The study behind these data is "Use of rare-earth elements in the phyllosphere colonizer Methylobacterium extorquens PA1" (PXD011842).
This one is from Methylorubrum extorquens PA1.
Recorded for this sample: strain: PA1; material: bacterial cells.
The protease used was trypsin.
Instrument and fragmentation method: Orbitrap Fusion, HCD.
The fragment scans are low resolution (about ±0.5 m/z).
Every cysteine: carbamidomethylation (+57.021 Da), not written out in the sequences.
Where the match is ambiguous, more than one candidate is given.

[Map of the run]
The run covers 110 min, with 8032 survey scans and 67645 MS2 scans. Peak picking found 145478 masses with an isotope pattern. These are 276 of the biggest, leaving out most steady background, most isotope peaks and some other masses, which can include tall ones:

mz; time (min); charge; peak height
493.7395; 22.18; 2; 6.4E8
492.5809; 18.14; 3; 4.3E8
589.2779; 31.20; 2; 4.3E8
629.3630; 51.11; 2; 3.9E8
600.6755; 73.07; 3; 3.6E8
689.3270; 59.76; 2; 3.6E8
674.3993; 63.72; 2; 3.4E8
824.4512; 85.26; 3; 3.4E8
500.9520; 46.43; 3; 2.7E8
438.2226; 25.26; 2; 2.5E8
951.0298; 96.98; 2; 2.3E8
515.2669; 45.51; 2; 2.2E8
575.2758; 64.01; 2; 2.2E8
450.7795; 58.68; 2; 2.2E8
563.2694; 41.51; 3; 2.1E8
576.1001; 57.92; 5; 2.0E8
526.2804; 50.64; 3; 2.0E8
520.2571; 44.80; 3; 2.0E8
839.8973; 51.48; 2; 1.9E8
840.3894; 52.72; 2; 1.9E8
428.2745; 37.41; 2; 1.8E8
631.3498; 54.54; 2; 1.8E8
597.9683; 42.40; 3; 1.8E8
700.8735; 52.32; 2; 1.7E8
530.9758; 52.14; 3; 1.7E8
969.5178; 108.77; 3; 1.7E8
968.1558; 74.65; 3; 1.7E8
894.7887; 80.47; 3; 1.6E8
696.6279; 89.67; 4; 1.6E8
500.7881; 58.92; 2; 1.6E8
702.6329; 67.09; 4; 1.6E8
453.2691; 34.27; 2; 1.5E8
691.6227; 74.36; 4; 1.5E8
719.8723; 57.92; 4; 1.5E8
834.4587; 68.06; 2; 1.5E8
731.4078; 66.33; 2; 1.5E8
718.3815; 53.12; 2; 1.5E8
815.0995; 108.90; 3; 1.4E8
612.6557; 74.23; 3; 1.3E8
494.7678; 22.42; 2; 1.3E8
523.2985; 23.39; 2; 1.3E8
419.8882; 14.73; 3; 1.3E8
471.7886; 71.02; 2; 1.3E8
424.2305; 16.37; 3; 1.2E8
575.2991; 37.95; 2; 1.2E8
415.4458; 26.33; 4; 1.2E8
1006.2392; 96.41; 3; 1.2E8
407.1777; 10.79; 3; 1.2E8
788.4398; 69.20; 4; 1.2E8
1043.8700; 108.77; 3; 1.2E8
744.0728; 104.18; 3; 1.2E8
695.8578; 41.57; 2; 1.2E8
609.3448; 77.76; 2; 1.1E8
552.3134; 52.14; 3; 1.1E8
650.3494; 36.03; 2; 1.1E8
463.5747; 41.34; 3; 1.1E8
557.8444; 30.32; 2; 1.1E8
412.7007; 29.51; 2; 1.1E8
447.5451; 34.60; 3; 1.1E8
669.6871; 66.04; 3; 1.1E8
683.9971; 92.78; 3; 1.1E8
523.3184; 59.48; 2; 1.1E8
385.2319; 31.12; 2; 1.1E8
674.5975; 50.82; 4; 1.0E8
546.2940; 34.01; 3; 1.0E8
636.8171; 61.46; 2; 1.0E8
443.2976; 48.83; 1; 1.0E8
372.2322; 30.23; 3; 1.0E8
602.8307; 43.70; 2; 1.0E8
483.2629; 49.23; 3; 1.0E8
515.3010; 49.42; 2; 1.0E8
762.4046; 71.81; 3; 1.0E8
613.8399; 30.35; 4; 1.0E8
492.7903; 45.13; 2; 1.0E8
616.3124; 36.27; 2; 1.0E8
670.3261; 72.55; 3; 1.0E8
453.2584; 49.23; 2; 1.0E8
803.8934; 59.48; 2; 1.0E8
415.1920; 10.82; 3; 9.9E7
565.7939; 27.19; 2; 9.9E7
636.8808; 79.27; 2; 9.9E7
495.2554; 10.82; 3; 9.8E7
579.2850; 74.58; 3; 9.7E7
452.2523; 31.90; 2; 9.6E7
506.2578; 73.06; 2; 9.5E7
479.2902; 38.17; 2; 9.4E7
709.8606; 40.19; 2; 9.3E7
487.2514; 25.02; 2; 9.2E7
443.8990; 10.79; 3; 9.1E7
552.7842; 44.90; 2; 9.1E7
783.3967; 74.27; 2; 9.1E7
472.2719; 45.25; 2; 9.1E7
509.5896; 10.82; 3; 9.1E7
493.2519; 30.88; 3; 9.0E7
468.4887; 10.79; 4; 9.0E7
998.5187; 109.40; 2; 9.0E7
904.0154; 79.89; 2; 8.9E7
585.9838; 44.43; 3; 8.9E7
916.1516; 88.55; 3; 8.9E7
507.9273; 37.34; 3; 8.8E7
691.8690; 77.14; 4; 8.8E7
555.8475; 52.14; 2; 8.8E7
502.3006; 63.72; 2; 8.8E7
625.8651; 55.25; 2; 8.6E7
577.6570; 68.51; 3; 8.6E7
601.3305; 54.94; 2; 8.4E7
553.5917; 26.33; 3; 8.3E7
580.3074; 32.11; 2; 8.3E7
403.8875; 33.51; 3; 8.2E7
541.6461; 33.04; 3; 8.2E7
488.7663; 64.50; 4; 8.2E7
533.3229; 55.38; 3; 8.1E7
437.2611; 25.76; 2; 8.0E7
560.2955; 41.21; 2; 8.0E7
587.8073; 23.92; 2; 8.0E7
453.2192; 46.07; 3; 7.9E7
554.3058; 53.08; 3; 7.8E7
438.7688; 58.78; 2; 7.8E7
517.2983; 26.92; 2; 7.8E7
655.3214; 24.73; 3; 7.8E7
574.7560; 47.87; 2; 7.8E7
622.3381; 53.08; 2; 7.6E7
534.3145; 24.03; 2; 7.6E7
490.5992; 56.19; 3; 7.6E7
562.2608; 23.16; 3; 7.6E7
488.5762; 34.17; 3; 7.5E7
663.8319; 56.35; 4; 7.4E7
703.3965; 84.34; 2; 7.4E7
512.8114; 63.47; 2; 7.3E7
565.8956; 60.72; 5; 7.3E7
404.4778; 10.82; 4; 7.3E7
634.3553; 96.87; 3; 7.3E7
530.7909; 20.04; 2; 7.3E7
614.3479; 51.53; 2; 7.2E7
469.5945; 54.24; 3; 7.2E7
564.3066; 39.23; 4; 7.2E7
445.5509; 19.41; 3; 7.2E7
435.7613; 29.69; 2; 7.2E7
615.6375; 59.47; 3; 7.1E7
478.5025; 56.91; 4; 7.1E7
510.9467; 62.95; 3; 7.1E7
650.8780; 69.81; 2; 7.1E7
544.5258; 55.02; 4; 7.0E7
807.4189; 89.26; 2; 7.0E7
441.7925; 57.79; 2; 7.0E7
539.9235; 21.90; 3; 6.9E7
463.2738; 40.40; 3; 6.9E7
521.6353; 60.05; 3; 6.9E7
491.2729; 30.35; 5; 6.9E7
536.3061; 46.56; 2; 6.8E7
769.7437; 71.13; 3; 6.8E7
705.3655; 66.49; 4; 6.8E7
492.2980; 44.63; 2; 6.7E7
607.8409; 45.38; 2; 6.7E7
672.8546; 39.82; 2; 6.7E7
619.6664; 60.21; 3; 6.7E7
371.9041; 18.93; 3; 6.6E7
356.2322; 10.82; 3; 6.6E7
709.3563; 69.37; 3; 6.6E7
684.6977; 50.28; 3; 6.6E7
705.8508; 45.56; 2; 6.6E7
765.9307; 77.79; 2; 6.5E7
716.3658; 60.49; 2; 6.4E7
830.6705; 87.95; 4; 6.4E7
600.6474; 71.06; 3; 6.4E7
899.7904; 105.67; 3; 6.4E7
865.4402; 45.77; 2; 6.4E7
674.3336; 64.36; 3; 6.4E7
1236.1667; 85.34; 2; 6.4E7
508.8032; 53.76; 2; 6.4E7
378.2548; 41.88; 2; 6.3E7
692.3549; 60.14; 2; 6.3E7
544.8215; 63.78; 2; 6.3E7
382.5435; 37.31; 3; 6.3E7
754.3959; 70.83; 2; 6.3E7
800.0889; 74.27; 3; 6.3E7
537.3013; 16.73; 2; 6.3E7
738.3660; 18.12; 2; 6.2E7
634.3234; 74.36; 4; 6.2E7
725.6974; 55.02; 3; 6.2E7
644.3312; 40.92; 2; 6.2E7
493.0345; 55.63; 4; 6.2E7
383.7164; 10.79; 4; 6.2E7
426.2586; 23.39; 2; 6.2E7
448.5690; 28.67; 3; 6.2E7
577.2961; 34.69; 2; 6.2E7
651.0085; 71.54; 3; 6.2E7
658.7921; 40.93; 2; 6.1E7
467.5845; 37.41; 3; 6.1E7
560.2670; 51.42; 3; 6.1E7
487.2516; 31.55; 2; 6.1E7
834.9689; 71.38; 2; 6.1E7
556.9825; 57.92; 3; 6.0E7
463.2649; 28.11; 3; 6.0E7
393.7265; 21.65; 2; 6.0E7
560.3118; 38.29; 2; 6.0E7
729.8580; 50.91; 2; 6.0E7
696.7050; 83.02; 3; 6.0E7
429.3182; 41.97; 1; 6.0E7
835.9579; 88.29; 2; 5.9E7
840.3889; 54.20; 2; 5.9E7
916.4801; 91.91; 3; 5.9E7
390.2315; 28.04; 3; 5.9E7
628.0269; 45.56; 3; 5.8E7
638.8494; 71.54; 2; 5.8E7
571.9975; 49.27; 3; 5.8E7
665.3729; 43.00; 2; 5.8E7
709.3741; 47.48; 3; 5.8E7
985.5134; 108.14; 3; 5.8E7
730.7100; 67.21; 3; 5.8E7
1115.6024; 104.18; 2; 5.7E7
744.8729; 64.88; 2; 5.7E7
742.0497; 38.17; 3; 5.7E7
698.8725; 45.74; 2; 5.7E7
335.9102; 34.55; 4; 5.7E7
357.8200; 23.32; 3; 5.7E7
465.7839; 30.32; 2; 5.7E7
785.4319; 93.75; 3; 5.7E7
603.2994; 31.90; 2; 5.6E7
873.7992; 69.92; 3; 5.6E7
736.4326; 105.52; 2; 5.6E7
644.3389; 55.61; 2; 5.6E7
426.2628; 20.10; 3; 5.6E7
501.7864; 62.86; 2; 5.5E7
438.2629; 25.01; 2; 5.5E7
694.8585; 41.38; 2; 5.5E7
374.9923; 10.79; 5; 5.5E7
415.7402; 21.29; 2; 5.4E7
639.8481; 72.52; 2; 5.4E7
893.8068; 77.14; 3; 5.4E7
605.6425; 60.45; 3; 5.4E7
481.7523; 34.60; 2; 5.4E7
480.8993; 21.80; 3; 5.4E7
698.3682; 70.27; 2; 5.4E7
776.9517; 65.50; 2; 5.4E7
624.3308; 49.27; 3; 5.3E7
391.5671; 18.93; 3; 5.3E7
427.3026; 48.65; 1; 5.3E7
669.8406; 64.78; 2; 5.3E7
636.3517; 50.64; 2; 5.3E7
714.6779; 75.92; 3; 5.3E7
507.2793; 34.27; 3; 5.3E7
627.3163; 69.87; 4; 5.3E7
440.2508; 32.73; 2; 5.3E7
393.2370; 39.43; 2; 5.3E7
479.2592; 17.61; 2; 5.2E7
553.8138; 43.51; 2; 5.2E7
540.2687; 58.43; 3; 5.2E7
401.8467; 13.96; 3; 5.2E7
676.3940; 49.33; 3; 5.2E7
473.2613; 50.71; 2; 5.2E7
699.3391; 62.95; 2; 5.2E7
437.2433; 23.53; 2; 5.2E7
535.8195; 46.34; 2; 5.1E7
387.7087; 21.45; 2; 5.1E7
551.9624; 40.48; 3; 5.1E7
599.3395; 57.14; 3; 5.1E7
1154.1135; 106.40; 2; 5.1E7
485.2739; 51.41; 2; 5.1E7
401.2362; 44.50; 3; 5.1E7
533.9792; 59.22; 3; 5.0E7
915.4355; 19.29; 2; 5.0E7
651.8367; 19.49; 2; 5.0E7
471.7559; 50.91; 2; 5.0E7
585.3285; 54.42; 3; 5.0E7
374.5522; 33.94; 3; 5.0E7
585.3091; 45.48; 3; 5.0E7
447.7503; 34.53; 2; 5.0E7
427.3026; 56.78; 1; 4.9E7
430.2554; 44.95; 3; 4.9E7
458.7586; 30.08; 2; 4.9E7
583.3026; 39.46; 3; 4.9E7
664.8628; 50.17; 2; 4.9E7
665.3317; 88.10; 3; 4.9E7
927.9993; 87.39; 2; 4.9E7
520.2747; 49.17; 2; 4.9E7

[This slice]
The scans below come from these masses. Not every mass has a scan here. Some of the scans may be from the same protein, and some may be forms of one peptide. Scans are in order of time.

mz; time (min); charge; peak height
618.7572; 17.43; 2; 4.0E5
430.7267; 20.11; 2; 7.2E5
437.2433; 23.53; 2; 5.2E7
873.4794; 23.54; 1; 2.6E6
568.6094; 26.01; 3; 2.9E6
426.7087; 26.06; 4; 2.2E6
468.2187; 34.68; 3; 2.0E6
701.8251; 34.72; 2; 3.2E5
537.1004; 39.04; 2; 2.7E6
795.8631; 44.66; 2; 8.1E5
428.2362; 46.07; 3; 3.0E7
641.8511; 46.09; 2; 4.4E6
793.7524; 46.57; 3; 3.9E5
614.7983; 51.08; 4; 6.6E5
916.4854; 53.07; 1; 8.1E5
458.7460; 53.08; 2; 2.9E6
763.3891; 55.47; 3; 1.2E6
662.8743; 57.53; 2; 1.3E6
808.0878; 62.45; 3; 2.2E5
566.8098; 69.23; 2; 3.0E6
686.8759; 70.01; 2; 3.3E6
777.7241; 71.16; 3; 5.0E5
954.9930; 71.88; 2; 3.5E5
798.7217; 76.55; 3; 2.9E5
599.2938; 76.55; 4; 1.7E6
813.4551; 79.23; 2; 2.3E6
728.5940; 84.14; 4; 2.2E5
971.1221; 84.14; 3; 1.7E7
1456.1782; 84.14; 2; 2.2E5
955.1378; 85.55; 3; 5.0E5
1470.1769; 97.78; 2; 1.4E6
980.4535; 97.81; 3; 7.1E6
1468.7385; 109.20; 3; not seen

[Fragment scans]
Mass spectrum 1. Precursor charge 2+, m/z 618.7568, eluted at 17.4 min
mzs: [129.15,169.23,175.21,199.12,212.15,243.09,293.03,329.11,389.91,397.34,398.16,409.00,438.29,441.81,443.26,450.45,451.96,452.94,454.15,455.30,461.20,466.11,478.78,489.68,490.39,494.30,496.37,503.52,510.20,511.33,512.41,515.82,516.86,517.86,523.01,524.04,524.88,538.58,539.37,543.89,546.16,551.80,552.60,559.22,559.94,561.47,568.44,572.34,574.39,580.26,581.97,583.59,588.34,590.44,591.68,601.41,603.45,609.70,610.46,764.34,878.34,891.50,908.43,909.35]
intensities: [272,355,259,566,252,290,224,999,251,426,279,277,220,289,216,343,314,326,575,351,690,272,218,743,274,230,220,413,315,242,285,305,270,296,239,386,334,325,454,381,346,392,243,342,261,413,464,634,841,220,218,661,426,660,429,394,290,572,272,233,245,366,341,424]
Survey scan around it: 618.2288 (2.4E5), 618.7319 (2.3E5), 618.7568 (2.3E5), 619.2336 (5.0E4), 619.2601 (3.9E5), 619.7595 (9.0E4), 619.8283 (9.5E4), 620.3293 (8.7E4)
Identified fragments: none made
Peptide: not identified

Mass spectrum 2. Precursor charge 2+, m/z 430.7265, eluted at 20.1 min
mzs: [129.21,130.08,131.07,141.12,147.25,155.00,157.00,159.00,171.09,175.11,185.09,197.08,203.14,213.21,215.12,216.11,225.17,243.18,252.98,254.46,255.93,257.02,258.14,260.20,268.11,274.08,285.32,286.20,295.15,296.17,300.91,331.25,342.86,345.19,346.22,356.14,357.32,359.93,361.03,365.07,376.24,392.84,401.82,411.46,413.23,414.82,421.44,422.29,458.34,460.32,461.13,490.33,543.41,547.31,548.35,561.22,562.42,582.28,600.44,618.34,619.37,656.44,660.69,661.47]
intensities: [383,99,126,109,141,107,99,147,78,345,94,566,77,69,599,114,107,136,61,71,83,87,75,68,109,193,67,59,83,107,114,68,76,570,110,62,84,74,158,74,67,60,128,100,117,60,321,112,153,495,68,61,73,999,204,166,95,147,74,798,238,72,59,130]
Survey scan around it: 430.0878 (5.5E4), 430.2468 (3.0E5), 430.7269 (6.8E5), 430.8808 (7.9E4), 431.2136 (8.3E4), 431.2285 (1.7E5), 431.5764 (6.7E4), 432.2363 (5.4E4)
Identified fragments: 175.11 is y1 +R, 345.19 is y3 +AV, 460.32 is y4 +D, 547.31 is y5 +S, 618.34 is y6 +A, 243.18 is b2 +EL, 225.17 is b2-H2O, 296.17 is b3-H2O, 215.12 is a2, 274.08 is y2 or y5 2+, 421.44 is precursor-H2O 2+, 461.13 is y4 isotope, 548.35 is y5 isotope, 619.37 is y6 isotope
Peptide: ELASDAVR (0.99)
Protein: Tungsten-containing formate dehydrogenase beta subunit (Q8KTI8, Methylorubrum extorquens)

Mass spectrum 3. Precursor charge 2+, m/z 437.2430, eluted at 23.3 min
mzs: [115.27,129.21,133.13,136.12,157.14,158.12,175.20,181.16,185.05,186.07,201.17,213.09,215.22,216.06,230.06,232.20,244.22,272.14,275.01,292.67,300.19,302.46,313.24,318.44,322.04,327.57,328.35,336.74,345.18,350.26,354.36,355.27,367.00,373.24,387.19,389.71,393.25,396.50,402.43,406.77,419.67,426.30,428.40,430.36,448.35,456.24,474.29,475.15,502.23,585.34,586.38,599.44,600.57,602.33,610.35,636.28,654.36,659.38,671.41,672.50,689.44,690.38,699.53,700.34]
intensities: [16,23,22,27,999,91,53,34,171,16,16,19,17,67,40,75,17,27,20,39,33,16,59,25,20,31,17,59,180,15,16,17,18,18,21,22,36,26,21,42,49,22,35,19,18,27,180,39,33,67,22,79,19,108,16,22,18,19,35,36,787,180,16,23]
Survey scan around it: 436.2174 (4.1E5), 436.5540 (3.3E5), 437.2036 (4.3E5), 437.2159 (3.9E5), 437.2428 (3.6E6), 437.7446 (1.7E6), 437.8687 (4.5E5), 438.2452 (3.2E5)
Identified fragments: 175.20 is y1 +R, 232.20 is y2 +G, 345.18 is y3 +L, 474.29 is y4 +E, 602.33 is y5 +Q, 689.44 is y6 +S, 185.05 is b2 +AI, 272.14 is b3 +S, 456.24 is y4-H2O, 585.34 is y5-NH3, 157.14 is a2, 475.15 is y4 isotope, 586.38 is y5-NH3 isotope, 690.38 is y6 isotope
Peptide: AISQELGR (0.99)
Protein: Serine hydroxymethyltransferase (glyA, A9VYW6, Methylorubrum extorquens)

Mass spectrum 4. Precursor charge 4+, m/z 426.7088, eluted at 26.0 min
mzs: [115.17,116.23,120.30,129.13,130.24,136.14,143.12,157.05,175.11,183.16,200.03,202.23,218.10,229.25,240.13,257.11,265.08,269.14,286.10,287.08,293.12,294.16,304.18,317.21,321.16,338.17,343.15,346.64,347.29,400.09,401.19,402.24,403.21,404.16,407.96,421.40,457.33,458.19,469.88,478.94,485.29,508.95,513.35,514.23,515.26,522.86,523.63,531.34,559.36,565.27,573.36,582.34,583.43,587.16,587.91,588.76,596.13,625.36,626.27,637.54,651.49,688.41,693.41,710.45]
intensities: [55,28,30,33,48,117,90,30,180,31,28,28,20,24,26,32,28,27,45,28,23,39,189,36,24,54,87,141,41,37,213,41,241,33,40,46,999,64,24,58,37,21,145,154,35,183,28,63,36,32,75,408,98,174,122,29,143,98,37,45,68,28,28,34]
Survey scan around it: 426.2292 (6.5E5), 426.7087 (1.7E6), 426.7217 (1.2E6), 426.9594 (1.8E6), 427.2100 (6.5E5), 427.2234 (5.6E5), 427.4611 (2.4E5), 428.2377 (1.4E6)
Identified fragments: 175.11 is y1 +R, 304.18 is y2 +E, 403.21 is y3 +V, 531.34 is y4 +Q, 401.19 is b3 +RED, 457.33 is b7 2+, 522.86 is b8 2+ +M, 587.16 is b9 2+ +E, 513.35 is y4-H2O, 269.14 is b2-NH3, 129.13 is a1, 402.24 is b3 isotope, 404.16 is y3 isotope
Peptide: REDQRIDMEQVER (0.99)
Protein: Serine hydroxymethyltransferase (glyA, A9VYW6, Methylorubrum extorquens)

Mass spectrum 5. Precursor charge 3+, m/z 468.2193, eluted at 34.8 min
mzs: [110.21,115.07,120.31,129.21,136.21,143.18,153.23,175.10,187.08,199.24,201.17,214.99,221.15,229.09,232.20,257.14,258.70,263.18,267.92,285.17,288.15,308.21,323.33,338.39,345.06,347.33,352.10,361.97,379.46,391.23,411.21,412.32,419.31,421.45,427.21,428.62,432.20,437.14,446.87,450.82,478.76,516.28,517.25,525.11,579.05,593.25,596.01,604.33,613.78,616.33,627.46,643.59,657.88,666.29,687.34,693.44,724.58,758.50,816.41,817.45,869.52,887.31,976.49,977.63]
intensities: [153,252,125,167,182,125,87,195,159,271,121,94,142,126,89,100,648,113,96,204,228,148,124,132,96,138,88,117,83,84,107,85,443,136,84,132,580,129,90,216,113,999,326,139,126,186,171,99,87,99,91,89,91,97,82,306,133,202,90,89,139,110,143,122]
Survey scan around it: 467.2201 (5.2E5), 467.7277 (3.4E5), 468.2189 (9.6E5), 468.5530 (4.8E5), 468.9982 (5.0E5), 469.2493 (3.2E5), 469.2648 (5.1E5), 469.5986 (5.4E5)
Identified fragments: 175.10 is y1 +R, 288.15 is y2 +L, 419.31 is y3 +M, 516.28 is y4 +P, 258.70 is y4 2+, 323.33 is y5 2+ +E, 976.49 is y8 +SED, 666.29 is y11 2+ +AFH, 143.18 is b2 +AA, 427.21 is b4 +FH, 887.31 is b8, 115.07 is a2, 110.21 is imm H, 517.25 is y4 isotope
Peptide: AAFHSEDEPMLR (0.99)
Protein: Dihydroorotase (BK022_21400, A0A1S1NWN6, Methylorubrum extorquens)

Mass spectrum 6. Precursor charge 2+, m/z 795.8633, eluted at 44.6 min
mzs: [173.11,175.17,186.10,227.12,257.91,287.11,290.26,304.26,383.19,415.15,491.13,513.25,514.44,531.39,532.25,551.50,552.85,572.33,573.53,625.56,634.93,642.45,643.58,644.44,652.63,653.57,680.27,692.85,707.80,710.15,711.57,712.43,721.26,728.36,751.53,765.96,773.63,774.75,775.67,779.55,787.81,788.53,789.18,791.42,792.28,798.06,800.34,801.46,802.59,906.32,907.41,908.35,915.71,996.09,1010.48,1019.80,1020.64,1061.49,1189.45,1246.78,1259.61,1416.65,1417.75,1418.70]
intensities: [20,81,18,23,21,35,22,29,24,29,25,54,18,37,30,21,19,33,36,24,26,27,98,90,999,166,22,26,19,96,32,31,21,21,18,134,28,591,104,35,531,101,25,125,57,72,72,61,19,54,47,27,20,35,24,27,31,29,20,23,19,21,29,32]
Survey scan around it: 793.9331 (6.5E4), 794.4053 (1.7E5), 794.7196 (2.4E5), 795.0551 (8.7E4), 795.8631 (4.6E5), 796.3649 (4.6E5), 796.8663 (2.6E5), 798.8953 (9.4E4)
Against scan 4, the neutral mass is about 113.09 Da lighter. The peaks in common include scan 4's y1, y2 and y4.
Identified fragments: 175.17 is y1 +R, 304.26 is y2 +E, 531.39 is y4 +QV, 791.42 is y6 +ME, 906.32 is y7 +D, 652.63 is y10 2+ +QRI, 1418.70 is y11 +D, 710.15 is y11 2+, 173.11 is b1 +[Carbamyl]-E, 572.33 is b4 +DQR, 800.34 is b6 +ID, 1416.65 is b11, 287.11 is y2-NH3, 513.25 is y4-H2O, 642.45 is y5-H2O, 787.81 is precursor-NH3 2+, 792.28 is y6 isotope
Peptide: [Carbamyl]-EDQRIDMEQVER (0.90)
Protein: Serine hydroxymethyltransferase (glyA, A9VYW6, Methylorubrum extorquens)

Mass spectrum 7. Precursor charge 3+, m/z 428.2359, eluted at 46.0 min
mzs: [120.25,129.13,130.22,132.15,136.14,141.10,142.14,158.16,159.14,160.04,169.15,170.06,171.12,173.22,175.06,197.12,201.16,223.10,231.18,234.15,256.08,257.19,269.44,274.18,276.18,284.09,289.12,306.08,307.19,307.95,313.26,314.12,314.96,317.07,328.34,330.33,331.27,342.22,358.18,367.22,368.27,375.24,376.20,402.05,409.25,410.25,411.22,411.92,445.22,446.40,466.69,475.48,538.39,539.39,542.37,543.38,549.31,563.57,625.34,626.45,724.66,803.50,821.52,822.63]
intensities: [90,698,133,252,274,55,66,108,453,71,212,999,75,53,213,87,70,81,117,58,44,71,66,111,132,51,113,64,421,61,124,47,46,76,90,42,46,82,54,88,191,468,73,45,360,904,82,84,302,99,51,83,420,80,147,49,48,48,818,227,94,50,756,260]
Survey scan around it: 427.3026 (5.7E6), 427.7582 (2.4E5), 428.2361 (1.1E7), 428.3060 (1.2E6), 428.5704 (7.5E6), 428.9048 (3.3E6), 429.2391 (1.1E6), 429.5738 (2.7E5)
Identified fragments: 175.06 is y1 +R, 274.18 is y2 +V, 375.24 is y3 +T, 538.39 is y4 +Y, 625.34 is y5 +S, 313.26 is y5 2+, 821.52 is y7 +PV, 475.48 is y8 2+ +K, 158.16 is y1-NH3, 257.19 is y2-NH3, 358.18 is y3-NH3, 445.22 is b3-NH3, 542.37 is b4-NH3, 306.08 is a2, 136.14 is imm Y, 159.14 is imm W, 376.20 is y3 isotope, 446.40 is b3-NH3 isotope, 539.39 is y4 isotope, 543.38 is b4-NH3 isotope, 626.45 is y5 isotope, 822.63 is y7 isotope
Peptide: WFKPVSYTVR (0.99)
Protein: Serine hydroxymethyltransferase (glyA, A9VYW6, Methylorubrum extorquens)

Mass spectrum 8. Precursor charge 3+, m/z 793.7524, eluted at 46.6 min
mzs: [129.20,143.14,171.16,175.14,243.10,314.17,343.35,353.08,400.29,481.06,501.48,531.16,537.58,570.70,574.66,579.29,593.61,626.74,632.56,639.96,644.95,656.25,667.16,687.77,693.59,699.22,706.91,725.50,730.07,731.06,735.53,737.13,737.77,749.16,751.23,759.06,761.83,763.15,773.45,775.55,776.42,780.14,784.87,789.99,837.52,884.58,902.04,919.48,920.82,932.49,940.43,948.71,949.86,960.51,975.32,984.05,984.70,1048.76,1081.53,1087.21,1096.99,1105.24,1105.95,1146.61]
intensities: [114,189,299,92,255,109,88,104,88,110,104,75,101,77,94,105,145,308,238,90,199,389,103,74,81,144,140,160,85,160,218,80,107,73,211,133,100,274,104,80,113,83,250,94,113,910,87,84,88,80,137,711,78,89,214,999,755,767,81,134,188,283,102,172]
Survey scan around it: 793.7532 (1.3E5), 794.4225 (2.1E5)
Identified fragments: 175.14 is y1 +R, 763.15 is y13 2+, 884.58 is y16 2+ +GSV, 948.71 is y17 2+ +Q, 984.05 is y18 2+ +A, 1048.76 is y19 2+ +E, 1105.24 is y20 2+ +L, 171.16 is b2 +AV, 773.45 is b15 2+, 314.17 is y2-NH3, 837.52 is b9-H2O, 143.14 is a2, 656.25 is y11 2+ or b13 2+
Peptide: AVLEAQGSVLTNKYAEGYPGRR (0.99)
Protein: Serine hydroxymethyltransferase (glyA, A9VYW6, Methylorubrum extorquens)

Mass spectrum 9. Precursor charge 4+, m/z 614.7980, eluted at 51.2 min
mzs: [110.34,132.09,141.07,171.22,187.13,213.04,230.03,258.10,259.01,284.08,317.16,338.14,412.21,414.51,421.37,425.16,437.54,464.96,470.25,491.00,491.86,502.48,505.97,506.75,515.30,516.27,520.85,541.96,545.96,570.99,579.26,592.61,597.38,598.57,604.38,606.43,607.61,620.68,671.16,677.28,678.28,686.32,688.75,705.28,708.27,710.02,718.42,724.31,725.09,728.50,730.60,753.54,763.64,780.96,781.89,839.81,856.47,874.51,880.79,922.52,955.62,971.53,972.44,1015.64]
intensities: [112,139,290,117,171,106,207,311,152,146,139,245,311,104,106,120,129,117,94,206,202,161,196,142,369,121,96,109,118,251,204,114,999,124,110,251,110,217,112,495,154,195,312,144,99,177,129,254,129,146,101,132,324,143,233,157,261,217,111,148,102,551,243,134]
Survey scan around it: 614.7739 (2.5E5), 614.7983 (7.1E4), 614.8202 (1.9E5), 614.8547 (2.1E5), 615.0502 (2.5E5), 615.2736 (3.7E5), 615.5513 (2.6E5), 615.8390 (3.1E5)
Identified fragments: 425.16 is y3 +LHR, 686.32 is y5 +NF, 412.21 is y6 2+ +H, 604.38 is y10 2+, 688.75 is y12 2+ +PA, 677.28 is y18 3+, 763.64 is y20 3+ +CV, 505.97 is b9 2+, 141.07 is a2
Peptide: APCVGLCDHAPAVEVGHNFLHR (0.95)
Protein: Tungsten-containing formate dehydrogenase beta subunit (Q8KTI8, Methylorubrum extorquens)

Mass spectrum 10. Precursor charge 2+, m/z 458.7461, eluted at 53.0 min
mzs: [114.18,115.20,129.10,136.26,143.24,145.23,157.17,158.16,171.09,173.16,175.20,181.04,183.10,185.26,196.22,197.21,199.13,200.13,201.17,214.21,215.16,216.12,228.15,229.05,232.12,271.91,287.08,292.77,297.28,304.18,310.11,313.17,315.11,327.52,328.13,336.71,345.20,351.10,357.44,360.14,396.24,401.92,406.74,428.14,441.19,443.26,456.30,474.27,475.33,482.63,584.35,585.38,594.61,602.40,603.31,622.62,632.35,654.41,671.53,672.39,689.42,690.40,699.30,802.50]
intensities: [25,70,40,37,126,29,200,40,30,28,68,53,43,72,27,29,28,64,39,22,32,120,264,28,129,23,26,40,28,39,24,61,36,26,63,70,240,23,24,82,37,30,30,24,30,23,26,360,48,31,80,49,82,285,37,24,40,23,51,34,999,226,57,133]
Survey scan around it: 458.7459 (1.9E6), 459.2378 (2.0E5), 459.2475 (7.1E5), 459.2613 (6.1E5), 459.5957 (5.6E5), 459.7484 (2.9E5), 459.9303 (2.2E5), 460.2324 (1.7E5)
Compared with scan 3, this peptide measures about 43.01 Da heavier. Shared peaks include scan 3's y1, y2, y4, y5 and y6. Shifted by that mass: that scan's b2 to 228.15.
Identified fragments: 175.20 is y1 +R, 232.12 is y2 +G, 474.27 is y4 +EL, 602.40 is y5 +Q, 689.42 is y6 +S, 802.50 is y7 +I, 115.20 is b1 +[Carbamyl]-A, 228.15 is b2 +I, 443.26 is b4 +SQ, 157.17 is y1-H2O, 214.21 is y2-H2O, 215.16 is y2-NH3, 456.30 is y4-H2O, 584.35 is y5-H2O, 297.28 is b3-H2O, 200.13 is a2, 345.20 is y3 or y6 2+, 475.33 is y4 isotope, 603.31 is y5 isotope, 690.40 is y6 isotope
Peptide: [Carbamyl]-AISQELGR (0.90)
Protein: Serine hydroxymethyltransferase (glyA, A9VYW6, Methylorubrum extorquens)

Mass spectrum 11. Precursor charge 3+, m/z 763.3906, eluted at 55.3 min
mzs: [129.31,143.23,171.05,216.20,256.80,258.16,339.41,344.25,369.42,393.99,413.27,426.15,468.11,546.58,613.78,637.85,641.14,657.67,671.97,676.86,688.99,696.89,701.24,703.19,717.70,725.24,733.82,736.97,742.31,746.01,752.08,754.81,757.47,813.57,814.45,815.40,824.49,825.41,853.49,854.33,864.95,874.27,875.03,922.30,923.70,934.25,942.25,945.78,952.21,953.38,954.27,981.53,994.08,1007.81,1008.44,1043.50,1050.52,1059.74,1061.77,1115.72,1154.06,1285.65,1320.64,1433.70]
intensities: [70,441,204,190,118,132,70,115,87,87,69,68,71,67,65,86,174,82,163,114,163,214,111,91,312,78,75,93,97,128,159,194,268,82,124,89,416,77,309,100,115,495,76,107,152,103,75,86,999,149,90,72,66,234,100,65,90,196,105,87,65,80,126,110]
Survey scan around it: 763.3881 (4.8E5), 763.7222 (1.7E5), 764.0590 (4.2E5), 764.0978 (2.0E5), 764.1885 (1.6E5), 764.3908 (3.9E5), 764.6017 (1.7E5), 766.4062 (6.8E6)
Identified fragments: 853.49 is y7, 1320.64 is y12, 1433.70 is y13 +L, 717.70 is y13 2+, 824.49 is y15 2+ +DV, 874.27 is y16 2+ +V, 923.70 is y17 2+ +V, 952.21 is y18 2+ +G, 1059.74 is y20 2+ +SQ, 171.05 is b2 +GL, 258.16 is b3 +S, 1043.50 is y9-H2O, 864.95 is y16-H2O 2+, 1050.52 is y20-H2O 2+, 426.15 is b5-NH3, 143.23 is a2, 757.47 is precursor-H2O 3+, 854.33 is y7 isotope
Peptide: GLSQGVVDVLGSDHAPHTLEEK (0.99)
Protein: Dihydroorotase (BK022_21400, A0A1S1NWN6, Methylorubrum extorquens)

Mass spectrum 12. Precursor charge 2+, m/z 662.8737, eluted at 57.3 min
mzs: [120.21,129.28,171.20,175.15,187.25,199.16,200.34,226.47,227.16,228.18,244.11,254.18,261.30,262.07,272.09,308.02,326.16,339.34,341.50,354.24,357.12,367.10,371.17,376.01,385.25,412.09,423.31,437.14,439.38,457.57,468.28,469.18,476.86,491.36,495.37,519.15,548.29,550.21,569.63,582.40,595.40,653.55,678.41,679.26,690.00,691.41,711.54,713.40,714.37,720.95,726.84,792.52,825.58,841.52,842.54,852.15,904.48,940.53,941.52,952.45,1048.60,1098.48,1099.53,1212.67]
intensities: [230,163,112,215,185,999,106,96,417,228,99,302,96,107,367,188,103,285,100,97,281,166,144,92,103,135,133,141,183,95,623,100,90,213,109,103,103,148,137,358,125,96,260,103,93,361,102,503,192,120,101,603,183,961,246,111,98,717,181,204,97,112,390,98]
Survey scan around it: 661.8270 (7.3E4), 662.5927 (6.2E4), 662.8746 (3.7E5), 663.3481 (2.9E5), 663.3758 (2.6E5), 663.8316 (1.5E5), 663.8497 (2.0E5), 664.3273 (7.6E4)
Identified fragments: 175.15 is y1 +R, 371.17 is y3 +PV, 468.28 is y4 +P, 582.40 is y5 +N, 713.40 is y6 +M, 841.52 is y7 +Q, 940.53 is y8 +V, 171.20 is b2 +LG, 272.09 is b3 +T, 385.25 is b4 +L, 354.24 is y3-NH3, 254.18 is b3-H2O, 595.40 is b6-NH3, 244.11 is a3, 469.18 is y4 isotope, 714.37 is y6 isotope, 842.54 is y7 isotope, 941.52 is y8 isotope
Peptide: LGTLVQMNPPVR (0.99)
Protein: Dihydroorotase (BK022_21400, A0A1S1NWN6, Methylorubrum extorquens)

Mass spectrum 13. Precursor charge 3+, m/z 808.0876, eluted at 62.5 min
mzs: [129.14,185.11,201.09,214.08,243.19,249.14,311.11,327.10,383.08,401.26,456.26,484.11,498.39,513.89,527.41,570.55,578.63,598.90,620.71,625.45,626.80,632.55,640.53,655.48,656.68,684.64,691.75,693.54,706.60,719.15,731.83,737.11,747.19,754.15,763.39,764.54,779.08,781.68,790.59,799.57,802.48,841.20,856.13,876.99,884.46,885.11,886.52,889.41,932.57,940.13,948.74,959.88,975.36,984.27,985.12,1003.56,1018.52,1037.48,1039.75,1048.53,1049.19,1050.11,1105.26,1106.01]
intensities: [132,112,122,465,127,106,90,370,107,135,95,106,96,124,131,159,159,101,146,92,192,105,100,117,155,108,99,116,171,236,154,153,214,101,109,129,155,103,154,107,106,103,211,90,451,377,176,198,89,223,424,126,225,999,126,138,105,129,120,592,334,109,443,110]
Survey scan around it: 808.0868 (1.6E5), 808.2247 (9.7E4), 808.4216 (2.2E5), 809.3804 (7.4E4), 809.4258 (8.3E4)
Against scan 8, the neutral mass is about 43.01 Da heavier. The peaks in common include that scan's y13 2+, y16 2+, y17 2+, y18 2+, y19 2+ and y20 2+. Moved by the same mass: scan 8's b2 to 214.08.
Identified fragments: 243.19 is y4 2+, 598.90 is y10 2+, 706.60 is y12 2+ +TN, 763.39 is y13 2+ +L, 856.13 is y15 2+ +SV, 884.46 is y16 2+ +G, 948.74 is y17 2+ +Q, 984.27 is y18 2+ +A, 656.68 is y18 3+, 1048.53 is y19 2+ +E, 1105.26 is y20 2+ +L, 214.08 is b2 +[Carbamyl]-AV, 327.10 is b3 +L, 456.26 is b4 +E, 527.41 is b5 +A, 655.48 is b6 +Q, 799.57 is b8 +GS
Peptide: [Carbamyl]-AVLEAQGSVLTNKYAEGYPGRR (0.85); or anything else (0.15)
Protein: Serine hydroxymethyltransferase (glyA, A9VYW6, Methylorubrum extorquens)

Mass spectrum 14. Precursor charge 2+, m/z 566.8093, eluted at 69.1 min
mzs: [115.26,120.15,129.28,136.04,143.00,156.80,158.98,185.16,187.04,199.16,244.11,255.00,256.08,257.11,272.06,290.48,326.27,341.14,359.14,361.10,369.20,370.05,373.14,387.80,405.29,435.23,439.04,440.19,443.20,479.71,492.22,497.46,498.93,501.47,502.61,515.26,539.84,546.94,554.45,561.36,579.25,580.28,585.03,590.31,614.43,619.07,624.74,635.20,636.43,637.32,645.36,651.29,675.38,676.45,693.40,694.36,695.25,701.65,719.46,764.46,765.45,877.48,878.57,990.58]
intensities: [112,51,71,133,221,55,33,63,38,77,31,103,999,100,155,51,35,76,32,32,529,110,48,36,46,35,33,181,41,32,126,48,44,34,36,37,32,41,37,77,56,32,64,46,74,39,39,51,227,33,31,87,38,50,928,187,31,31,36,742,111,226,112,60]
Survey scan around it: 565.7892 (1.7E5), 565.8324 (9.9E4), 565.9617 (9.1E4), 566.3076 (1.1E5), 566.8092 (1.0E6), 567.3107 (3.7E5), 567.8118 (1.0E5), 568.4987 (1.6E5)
Identified fragments: 272.06 is y2 +PR, 435.23 is y3 +Y, 492.22 is y4 +G, 579.25 is y5 +S, 636.43 is y6 +G, 693.40 is y7 +G, 764.46 is y8 +A, 877.48 is y9 +I, 990.58 is y10 +I, 143.00 is b1 +[Carbamyl]-V, 256.08 is b2 +I, 369.20 is b3 +I, 440.19 is b4 +A, 497.46 is b5 +G, 554.45 is b6 +G, 255.00 is y2-NH3, 561.36 is y5-H2O, 675.38 is y7-H2O, 115.26 is a1, 341.14 is a3, 136.04 is imm Y, 370.05 is b3 isotope, 637.32 is y6 isotope, 694.36 is y7 isotope, 765.45 is y8 isotope, 878.57 is y9 isotope
Peptide: [Carbamyl]-VIIAGGSGYPR (0.90)
Protein: Serine hydroxymethyltransferase (glyA, A9VYW6, Methylorubrum extorquens)

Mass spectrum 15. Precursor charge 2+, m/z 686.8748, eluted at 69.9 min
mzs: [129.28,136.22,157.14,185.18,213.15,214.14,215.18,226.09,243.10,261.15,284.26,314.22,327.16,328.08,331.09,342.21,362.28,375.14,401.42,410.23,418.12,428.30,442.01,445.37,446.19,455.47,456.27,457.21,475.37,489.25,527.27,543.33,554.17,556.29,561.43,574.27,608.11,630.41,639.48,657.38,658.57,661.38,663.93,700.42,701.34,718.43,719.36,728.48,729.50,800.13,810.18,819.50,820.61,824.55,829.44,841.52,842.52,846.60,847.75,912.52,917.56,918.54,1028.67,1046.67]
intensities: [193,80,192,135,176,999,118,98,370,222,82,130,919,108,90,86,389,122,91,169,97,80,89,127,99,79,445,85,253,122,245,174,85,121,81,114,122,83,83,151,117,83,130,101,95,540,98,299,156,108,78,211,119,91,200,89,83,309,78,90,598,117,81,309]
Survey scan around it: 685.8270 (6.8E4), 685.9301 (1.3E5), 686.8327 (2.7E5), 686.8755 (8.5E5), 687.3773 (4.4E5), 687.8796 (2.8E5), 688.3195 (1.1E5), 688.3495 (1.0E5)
Compared with scan 13, this peptide measures about 1049.51 Da lighter. Shared peaks include that scan's b2, b3, b4 and b5.
Identified fragments: 261.15 is y2 +NK, 362.28 is y3 +T, 475.37 is y4 +L, 574.27 is y5 +V, 661.38 is y6 +S, 718.43 is y7 +G, 846.60 is y8 +Q, 917.56 is y9 +A, 1046.67 is y10 +E, 214.14 is b2 +[Carbamyl]-AV, 327.16 is b3 +L, 456.27 is b4 +E, 527.27 is b5 +A, 243.10 is y2-H2O, 700.42 is y7-H2O, 829.44 is y8-NH3, 428.30 is a4, 457.21 is b4 isotope, 719.36 is y7 isotope, 847.75 is y8 isotope, 918.54 is y9 isotope
Peptide: [Carbamyl]-AVLEAQGSVLTNK (0.90)
Protein: Serine hydroxymethyltransferase (glyA, A9VYW6, Methylorubrum extorquens)

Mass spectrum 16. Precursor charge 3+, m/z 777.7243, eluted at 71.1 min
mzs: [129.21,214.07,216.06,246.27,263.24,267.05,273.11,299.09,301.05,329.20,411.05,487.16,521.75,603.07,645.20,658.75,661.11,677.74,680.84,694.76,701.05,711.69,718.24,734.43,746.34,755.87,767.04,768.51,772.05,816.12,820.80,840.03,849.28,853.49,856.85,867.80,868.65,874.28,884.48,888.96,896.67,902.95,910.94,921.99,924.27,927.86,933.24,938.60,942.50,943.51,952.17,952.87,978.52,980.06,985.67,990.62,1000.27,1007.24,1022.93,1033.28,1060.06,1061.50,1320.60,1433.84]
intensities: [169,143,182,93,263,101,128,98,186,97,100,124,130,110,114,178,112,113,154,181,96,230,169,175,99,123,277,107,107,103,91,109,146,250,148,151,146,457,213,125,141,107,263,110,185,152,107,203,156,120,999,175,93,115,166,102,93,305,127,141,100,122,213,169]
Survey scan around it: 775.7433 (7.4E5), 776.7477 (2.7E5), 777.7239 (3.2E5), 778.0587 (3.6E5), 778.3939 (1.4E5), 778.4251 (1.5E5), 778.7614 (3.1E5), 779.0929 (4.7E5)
Against scan 11, the neutral mass is about 43.00 Da heavier. Recurring here: that scan's y7, y12, y13, y16 2+ and y18 2+. Moved by the same mass: scan 11's b2 to 214.07, b3 to 301.05.
Identified fragments: 853.49 is y7, 924.27 is y8 +A, 1061.50 is y9 +H, 1320.60 is y12 +GSD, 661.11 is y12 2+, 1433.84 is y13 +L, 767.04 is y14 2+ +V, 874.28 is y16 2+ +VD, 952.17 is y18 2+ +GV, 214.07 is b2 +[Carbamyl]-GL, 301.05 is b3 +S, 856.85 is b17 2+, 1007.24 is y19-H2O 2+, 273.11 is a3, 772.05 is precursor-H2O 3+
Peptide: [Carbamyl]-GLSQGVVDVLGSDHAPHTLEEK (0.80); or anything else (0.20)
Protein: Dihydroorotase (BK022_21400, A0A1S1NWN6, Methylorubrum extorquens), if the peptide is right

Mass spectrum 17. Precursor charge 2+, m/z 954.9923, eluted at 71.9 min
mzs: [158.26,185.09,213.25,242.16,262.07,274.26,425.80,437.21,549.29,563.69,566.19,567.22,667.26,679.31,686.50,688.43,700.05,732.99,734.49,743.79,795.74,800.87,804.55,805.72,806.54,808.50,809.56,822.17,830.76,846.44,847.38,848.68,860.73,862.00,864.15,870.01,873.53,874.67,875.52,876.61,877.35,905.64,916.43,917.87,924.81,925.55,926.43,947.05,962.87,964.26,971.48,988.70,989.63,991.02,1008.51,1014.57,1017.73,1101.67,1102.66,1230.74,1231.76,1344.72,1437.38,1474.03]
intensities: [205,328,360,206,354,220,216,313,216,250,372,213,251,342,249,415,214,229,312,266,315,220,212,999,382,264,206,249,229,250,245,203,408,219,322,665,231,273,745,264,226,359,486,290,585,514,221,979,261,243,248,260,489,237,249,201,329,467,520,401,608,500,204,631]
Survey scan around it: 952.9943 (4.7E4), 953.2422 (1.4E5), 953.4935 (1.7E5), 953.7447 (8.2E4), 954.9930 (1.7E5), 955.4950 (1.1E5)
Identified fragments: 262.07 is y2 +SR, 804.55 is y7, 875.52 is y8 +A, 988.70 is y9 +I, 1101.67 is y10 +L, 1230.74 is y11 +E, 805.72 is y14 2+ +HEI, 437.21 is b3 +[Carbamyl]-QQH, 566.19 is b4 +E, 679.31 is b5 +I, 808.50 is b6 +E, 971.48 is y9-NH3, 549.29 is b4-NH3, 876.61 is y8 isotope
Peptide: [Carbamyl]-QQHEIELIASENIVSR (0.80); or anything else (0.20)
Protein: Serine hydroxymethyltransferase (glyA, A9VYW6, Methylorubrum extorquens), if the peptide is right

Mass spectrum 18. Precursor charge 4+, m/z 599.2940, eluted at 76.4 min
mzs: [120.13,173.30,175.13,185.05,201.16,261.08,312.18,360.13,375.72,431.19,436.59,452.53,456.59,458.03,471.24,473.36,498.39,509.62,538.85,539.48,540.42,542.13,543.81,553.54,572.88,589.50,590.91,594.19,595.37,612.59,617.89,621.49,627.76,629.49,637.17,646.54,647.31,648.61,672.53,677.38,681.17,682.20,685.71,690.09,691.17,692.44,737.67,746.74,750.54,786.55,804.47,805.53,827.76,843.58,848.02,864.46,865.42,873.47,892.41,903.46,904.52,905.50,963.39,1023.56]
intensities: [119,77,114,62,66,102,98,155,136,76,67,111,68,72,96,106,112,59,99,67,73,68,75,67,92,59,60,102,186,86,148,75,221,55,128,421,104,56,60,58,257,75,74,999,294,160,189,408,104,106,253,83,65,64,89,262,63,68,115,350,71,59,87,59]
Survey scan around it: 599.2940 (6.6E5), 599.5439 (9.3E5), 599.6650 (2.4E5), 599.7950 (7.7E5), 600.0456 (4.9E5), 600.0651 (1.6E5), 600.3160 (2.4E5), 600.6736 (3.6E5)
Identified fragments: 175.13 is y1 +R, 312.18 is y2 +H, 498.39 is y4 +GE, 750.54 is y6 +HD, 375.72 is y6 2+, 864.46 is y7 +N, 963.39 is y8 +V, 538.85 is y9 2+ +L, 589.50 is y10 2+ +T, 617.89 is y11 2+ +G, 646.54 is y12 2+ +G, 690.09 is y13 2+ +S, 746.74 is y14 2+ +L, 261.08 is b2 +ME, 804.47 is b7, 903.46 is b8 +V, 452.53 is b8 2+, 737.67 is y14-H2O 2+, 843.58 is y16-H2O 2+, 120.13 is imm F, 805.53 is b7 isotope, 865.42 is y7 isotope, 904.52 is b8 isotope
Peptide: MEAPFDLVLSGGTLVNHDGEHR (0.99)
Protein: Dihydroorotase (BK022_21400, A0A1S1NWN6, Methylorubrum extorquens)

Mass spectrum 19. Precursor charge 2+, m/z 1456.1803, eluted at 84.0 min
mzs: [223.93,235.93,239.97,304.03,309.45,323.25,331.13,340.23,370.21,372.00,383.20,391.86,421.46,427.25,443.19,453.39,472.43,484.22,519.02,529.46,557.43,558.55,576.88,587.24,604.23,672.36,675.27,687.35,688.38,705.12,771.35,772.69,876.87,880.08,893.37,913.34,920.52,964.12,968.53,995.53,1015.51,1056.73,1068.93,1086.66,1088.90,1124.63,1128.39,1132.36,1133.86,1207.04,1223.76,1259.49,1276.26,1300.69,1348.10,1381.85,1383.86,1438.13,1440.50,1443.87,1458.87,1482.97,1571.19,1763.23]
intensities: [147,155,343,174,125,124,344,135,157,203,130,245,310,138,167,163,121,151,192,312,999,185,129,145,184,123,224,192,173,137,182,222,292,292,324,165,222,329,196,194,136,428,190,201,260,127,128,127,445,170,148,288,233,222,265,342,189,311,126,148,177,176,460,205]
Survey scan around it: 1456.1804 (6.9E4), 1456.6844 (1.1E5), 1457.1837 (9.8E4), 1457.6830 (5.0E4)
Identified fragments: 331.13 is y3 +IAK, 557.43 is y5 +PE, 672.36 is y6 +D, 1086.66 is y10, 1223.76 is y11 +H, 1381.85 is y13 +SA, 604.23 is b7, 1383.86 is b14, 370.21 is b5-H2O, 687.35 is b8-H2O, 893.37 is a10, 558.55 is y5 isotope
Peptide: SAGTATDTTDLDSFFSAHLAETDPEIAK (0.90)
Protein: Serine hydroxymethyltransferase (glyA, A9VYW6, Methylorubrum extorquens)

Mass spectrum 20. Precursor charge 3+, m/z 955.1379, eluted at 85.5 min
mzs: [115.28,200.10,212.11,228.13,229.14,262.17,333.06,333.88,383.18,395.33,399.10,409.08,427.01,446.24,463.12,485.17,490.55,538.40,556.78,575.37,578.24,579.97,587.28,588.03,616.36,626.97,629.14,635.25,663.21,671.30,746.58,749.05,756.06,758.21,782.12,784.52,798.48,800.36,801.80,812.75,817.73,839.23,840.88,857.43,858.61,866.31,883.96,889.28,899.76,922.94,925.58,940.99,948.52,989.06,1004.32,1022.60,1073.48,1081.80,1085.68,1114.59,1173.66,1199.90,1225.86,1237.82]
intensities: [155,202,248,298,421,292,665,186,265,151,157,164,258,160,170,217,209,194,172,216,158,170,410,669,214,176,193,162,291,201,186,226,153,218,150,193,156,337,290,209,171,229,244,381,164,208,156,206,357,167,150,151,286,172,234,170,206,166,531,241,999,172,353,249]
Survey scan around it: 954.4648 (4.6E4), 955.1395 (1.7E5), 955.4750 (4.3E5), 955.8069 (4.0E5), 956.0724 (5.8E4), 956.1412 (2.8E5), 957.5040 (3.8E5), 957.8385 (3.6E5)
Identified fragments: 262.17 is y2 +DK, 333.06 is y3 +A, 446.24 is y4 +L, 588.03 is y6 +AA, 746.58 is y8 +SA, 948.52 is y10 +TT, 1173.66 is y12 +PQ, 587.28 is y12 2+, 800.36 is y16 2+, 866.31 is y17 2+ +M, 758.21 is b9, 857.43 is b10 +V, 1004.32 is b11 or y19 2+, 858.61 is b10 isotope
Peptide: AAVMGGVTAVFEMPNTNPQTTSAAALADK (0.90)
Protein: Dihydroorotase (BK022_21400, A0A1S1NWN6, Methylorubrum extorquens)

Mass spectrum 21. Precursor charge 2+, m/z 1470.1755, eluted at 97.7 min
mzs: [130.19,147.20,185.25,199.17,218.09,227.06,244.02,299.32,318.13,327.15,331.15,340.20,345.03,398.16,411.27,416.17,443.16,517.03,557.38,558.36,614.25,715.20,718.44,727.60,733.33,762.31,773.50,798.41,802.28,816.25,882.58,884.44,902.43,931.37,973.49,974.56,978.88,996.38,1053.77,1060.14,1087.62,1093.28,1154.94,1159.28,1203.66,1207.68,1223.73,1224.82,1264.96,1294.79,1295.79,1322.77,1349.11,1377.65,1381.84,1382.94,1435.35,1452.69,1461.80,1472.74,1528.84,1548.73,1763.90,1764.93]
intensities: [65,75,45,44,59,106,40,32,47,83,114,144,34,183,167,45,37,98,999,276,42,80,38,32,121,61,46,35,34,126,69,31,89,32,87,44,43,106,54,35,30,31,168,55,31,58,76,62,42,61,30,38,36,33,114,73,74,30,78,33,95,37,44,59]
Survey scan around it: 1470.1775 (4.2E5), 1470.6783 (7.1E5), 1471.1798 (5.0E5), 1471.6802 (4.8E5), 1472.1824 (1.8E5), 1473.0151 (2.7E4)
Relative to scan 19, the neutral mass is about 27.99 Da heavier. Shared peaks include that scan's y3, y5, y11 and y13.
Identified fragments: 147.20 is y1 +K, 218.09 is y2 +A, 331.15 is y3 +I, 557.38 is y5 +PE, 773.50 is y7 +TD, 902.43 is y8 +E, 973.49 is y9 +A, 1223.73 is y11 +HL, 1294.79 is y12 +A, 1381.84 is y13 +S, 1528.84 is y14 +F, 996.38 is y18 2+, 1053.77 is y19 2+ +D, 1154.94 is y21 2+ +TT, 244.02 is b3 +[Formyl]-SAG, 345.03 is b4 +T, 416.17 is b5 +A, 733.33 is b8 +TDT, 130.19 is y1-NH3, 884.44 is y8-H2O, 227.06 is b3-NH3, 327.15 is b4-H2O, 398.16 is b5-H2O, 614.25 is b7-H2O, 715.20 is b8-H2O, 816.25 is b9-H2O, 931.37 is b10-H2O, 558.36 is y5 isotope, 974.56 is y9 isotope, 1224.82 is y11 isotope, 1295.79 is y12 isotope, 1382.94 is y13 isotope
Peptide: [Formyl]-SAGTATDTTDLDSFFSAHLAETDPEIAK (0.90)
Protein: Serine hydroxymethyltransferase (glyA, A9VYW6, Methylorubrum extorquens)

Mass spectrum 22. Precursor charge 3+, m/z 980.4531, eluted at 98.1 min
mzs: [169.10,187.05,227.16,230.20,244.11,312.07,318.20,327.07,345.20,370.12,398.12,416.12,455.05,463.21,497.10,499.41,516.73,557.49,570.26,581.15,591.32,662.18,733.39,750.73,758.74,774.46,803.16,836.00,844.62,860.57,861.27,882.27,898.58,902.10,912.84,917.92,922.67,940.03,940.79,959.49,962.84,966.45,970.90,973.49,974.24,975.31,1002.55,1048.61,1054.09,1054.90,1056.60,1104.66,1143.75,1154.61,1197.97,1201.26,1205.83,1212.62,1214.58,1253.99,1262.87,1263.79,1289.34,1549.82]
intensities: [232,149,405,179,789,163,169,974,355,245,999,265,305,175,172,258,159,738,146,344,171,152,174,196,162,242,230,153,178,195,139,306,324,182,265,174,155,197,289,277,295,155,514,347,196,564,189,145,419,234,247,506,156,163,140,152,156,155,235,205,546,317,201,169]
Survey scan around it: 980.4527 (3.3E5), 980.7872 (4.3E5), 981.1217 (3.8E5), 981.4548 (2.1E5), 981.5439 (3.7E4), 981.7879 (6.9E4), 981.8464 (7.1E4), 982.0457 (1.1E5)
Identified fragments: 557.49 is y5, 973.49 is y9, 882.27 is y16 2+, 1154.61 is y21 2+, 1262.87 is y23 2+ +TD, 187.05 is b2 +[Formyl]-SA, 244.11 is b3 +G, 345.20 is b4 +T, 416.12 is b5 +A, 733.39 is b8 +TDT, 1289.34 is y24-H2O 2+, 169.10 is b2-H2O, 327.07 is b4-H2O, 398.12 is b5-H2O
Peptide: [Formyl]-SAGTATDTTDLDSFFSAHLAETDPEIAK (0.40); or anything else (0.60)
Protein: Serine hydroxymethyltransferase (glyA, A9VYW6, Methylorubrum extorquens), if the peptide is right

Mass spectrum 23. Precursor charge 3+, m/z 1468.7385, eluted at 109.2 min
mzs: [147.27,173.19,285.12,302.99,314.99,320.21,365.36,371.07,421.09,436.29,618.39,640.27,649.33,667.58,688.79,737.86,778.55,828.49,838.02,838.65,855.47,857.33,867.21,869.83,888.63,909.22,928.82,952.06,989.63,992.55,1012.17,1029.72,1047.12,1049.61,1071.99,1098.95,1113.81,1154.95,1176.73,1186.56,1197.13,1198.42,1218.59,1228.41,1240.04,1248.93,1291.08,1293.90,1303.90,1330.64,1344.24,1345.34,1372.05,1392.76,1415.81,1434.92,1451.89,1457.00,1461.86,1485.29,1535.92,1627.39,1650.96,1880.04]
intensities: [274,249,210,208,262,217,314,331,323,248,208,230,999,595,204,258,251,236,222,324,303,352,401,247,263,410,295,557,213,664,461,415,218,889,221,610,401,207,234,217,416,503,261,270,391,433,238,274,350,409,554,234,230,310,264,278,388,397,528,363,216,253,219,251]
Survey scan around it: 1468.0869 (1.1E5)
Identified fragments: none made
Peptide: no peptide assigned

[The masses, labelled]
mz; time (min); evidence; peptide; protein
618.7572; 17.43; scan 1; unknown; -
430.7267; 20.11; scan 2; ELASDAVR; Tungsten-containing formate dehydrogenase beta subunit (Q8KTI8)
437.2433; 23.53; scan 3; AISQELGR; glyA
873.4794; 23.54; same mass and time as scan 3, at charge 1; AISQELGR; glyA
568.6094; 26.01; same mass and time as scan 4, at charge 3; REDQRIDMEQVER; glyA
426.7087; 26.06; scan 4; REDQRIDMEQVER; glyA
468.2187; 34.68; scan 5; AAFHSEDEPMLR; Dihydroorotase (A0A1S1NWN6)
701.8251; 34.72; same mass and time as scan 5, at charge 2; AAFHSEDEPMLR; Dihydroorotase (A0A1S1NWN6)
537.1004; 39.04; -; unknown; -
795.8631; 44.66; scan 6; [Carbamyl]-EDQRIDMEQVER; glyA
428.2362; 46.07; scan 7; WFKPVSYTVR; glyA
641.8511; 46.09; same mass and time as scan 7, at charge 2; WFKPVSYTVR; glyA
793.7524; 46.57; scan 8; AVLEAQGSVLTNKYAEGYPGRR; glyA
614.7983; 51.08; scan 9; APCVGLCDHAPAVEVGHNFLHR; Tungsten-containing formate dehydrogenase beta subunit (Q8KTI8)
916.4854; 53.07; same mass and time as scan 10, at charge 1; [Carbamyl]-AISQELGR; glyA
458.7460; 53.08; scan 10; [Carbamyl]-AISQELGR; glyA
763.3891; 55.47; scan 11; GLSQGVVDVLGSDHAPHTLEEK; Dihydroorotase (A0A1S1NWN6)
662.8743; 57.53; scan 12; LGTLVQMNPPVR; Dihydroorotase (A0A1S1NWN6)
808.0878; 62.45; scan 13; [Carbamyl]-AVLEAQGSVLTNKYAEGYPGRR; glyA
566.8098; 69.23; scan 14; [Carbamyl]-VIIAGGSGYPR; glyA
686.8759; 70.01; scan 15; [Carbamyl]-AVLEAQGSVLTNK; glyA
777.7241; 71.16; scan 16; [Carbamyl]-GLSQGVVDVLGSDHAPHTLEEK (uncertain); Dihydroorotase (A0A1S1NWN6), if the peptide is right
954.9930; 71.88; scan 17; [Carbamyl]-QQHEIELIASENIVSR (uncertain); glyA, if the peptide is right
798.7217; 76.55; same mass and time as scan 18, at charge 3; MEAPFDLVLSGGTLVNHDGEHR; Dihydroorotase (A0A1S1NWN6)
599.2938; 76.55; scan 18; MEAPFDLVLSGGTLVNHDGEHR; Dihydroorotase (A0A1S1NWN6)
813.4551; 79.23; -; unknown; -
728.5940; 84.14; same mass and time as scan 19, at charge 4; SAGTATDTTDLDSFFSAHLAETDPEIAK; glyA
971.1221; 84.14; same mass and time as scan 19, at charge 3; SAGTATDTTDLDSFFSAHLAETDPEIAK; glyA
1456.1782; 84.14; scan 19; SAGTATDTTDLDSFFSAHLAETDPEIAK; glyA
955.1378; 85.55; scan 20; AAVMGGVTAVFEMPNTNPQTTSAAALADK; Dihydroorotase (A0A1S1NWN6)
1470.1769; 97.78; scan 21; [Formyl]-SAGTATDTTDLDSFFSAHLAETDPEIAK; glyA
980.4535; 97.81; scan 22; [Formyl]-SAGTATDTTDLDSFFSAHLAETDPEIAK (only a guess); glyA, if the peptide is right
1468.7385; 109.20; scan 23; unknown; -

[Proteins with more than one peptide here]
- Scans 2 and 9: 2 peptides of Tungsten-containing formate dehydrogenase beta subunit (Q8KTI8, Methylorubrum extorquens). These scans cover residues 133-140 and 144-165 of its 572 residues.
- Scans 3, 4, 6, 7, 8, 10, 13, 14, 15, 19 and 21: 8 peptides of Serine hydroxymethyltransferase (glyA, A9VYW6, Methylorubrum extorquens). These scans cover residues 2-37, 54-75, 151-173 and 182-192 of its 434 residues. Scans 17 and 22 may belong here too.
- Scans 5, 11, 12, 18 and 20: 5 peptides of Dihydroorotase (BK022_21400, A0A1S1NWN6, Methylorubrum extorquens). These scans cover residues 1-22, 82-110, 178-189, 271-282 and 293-314 of its 445 residues. Scan 16 may belong here too.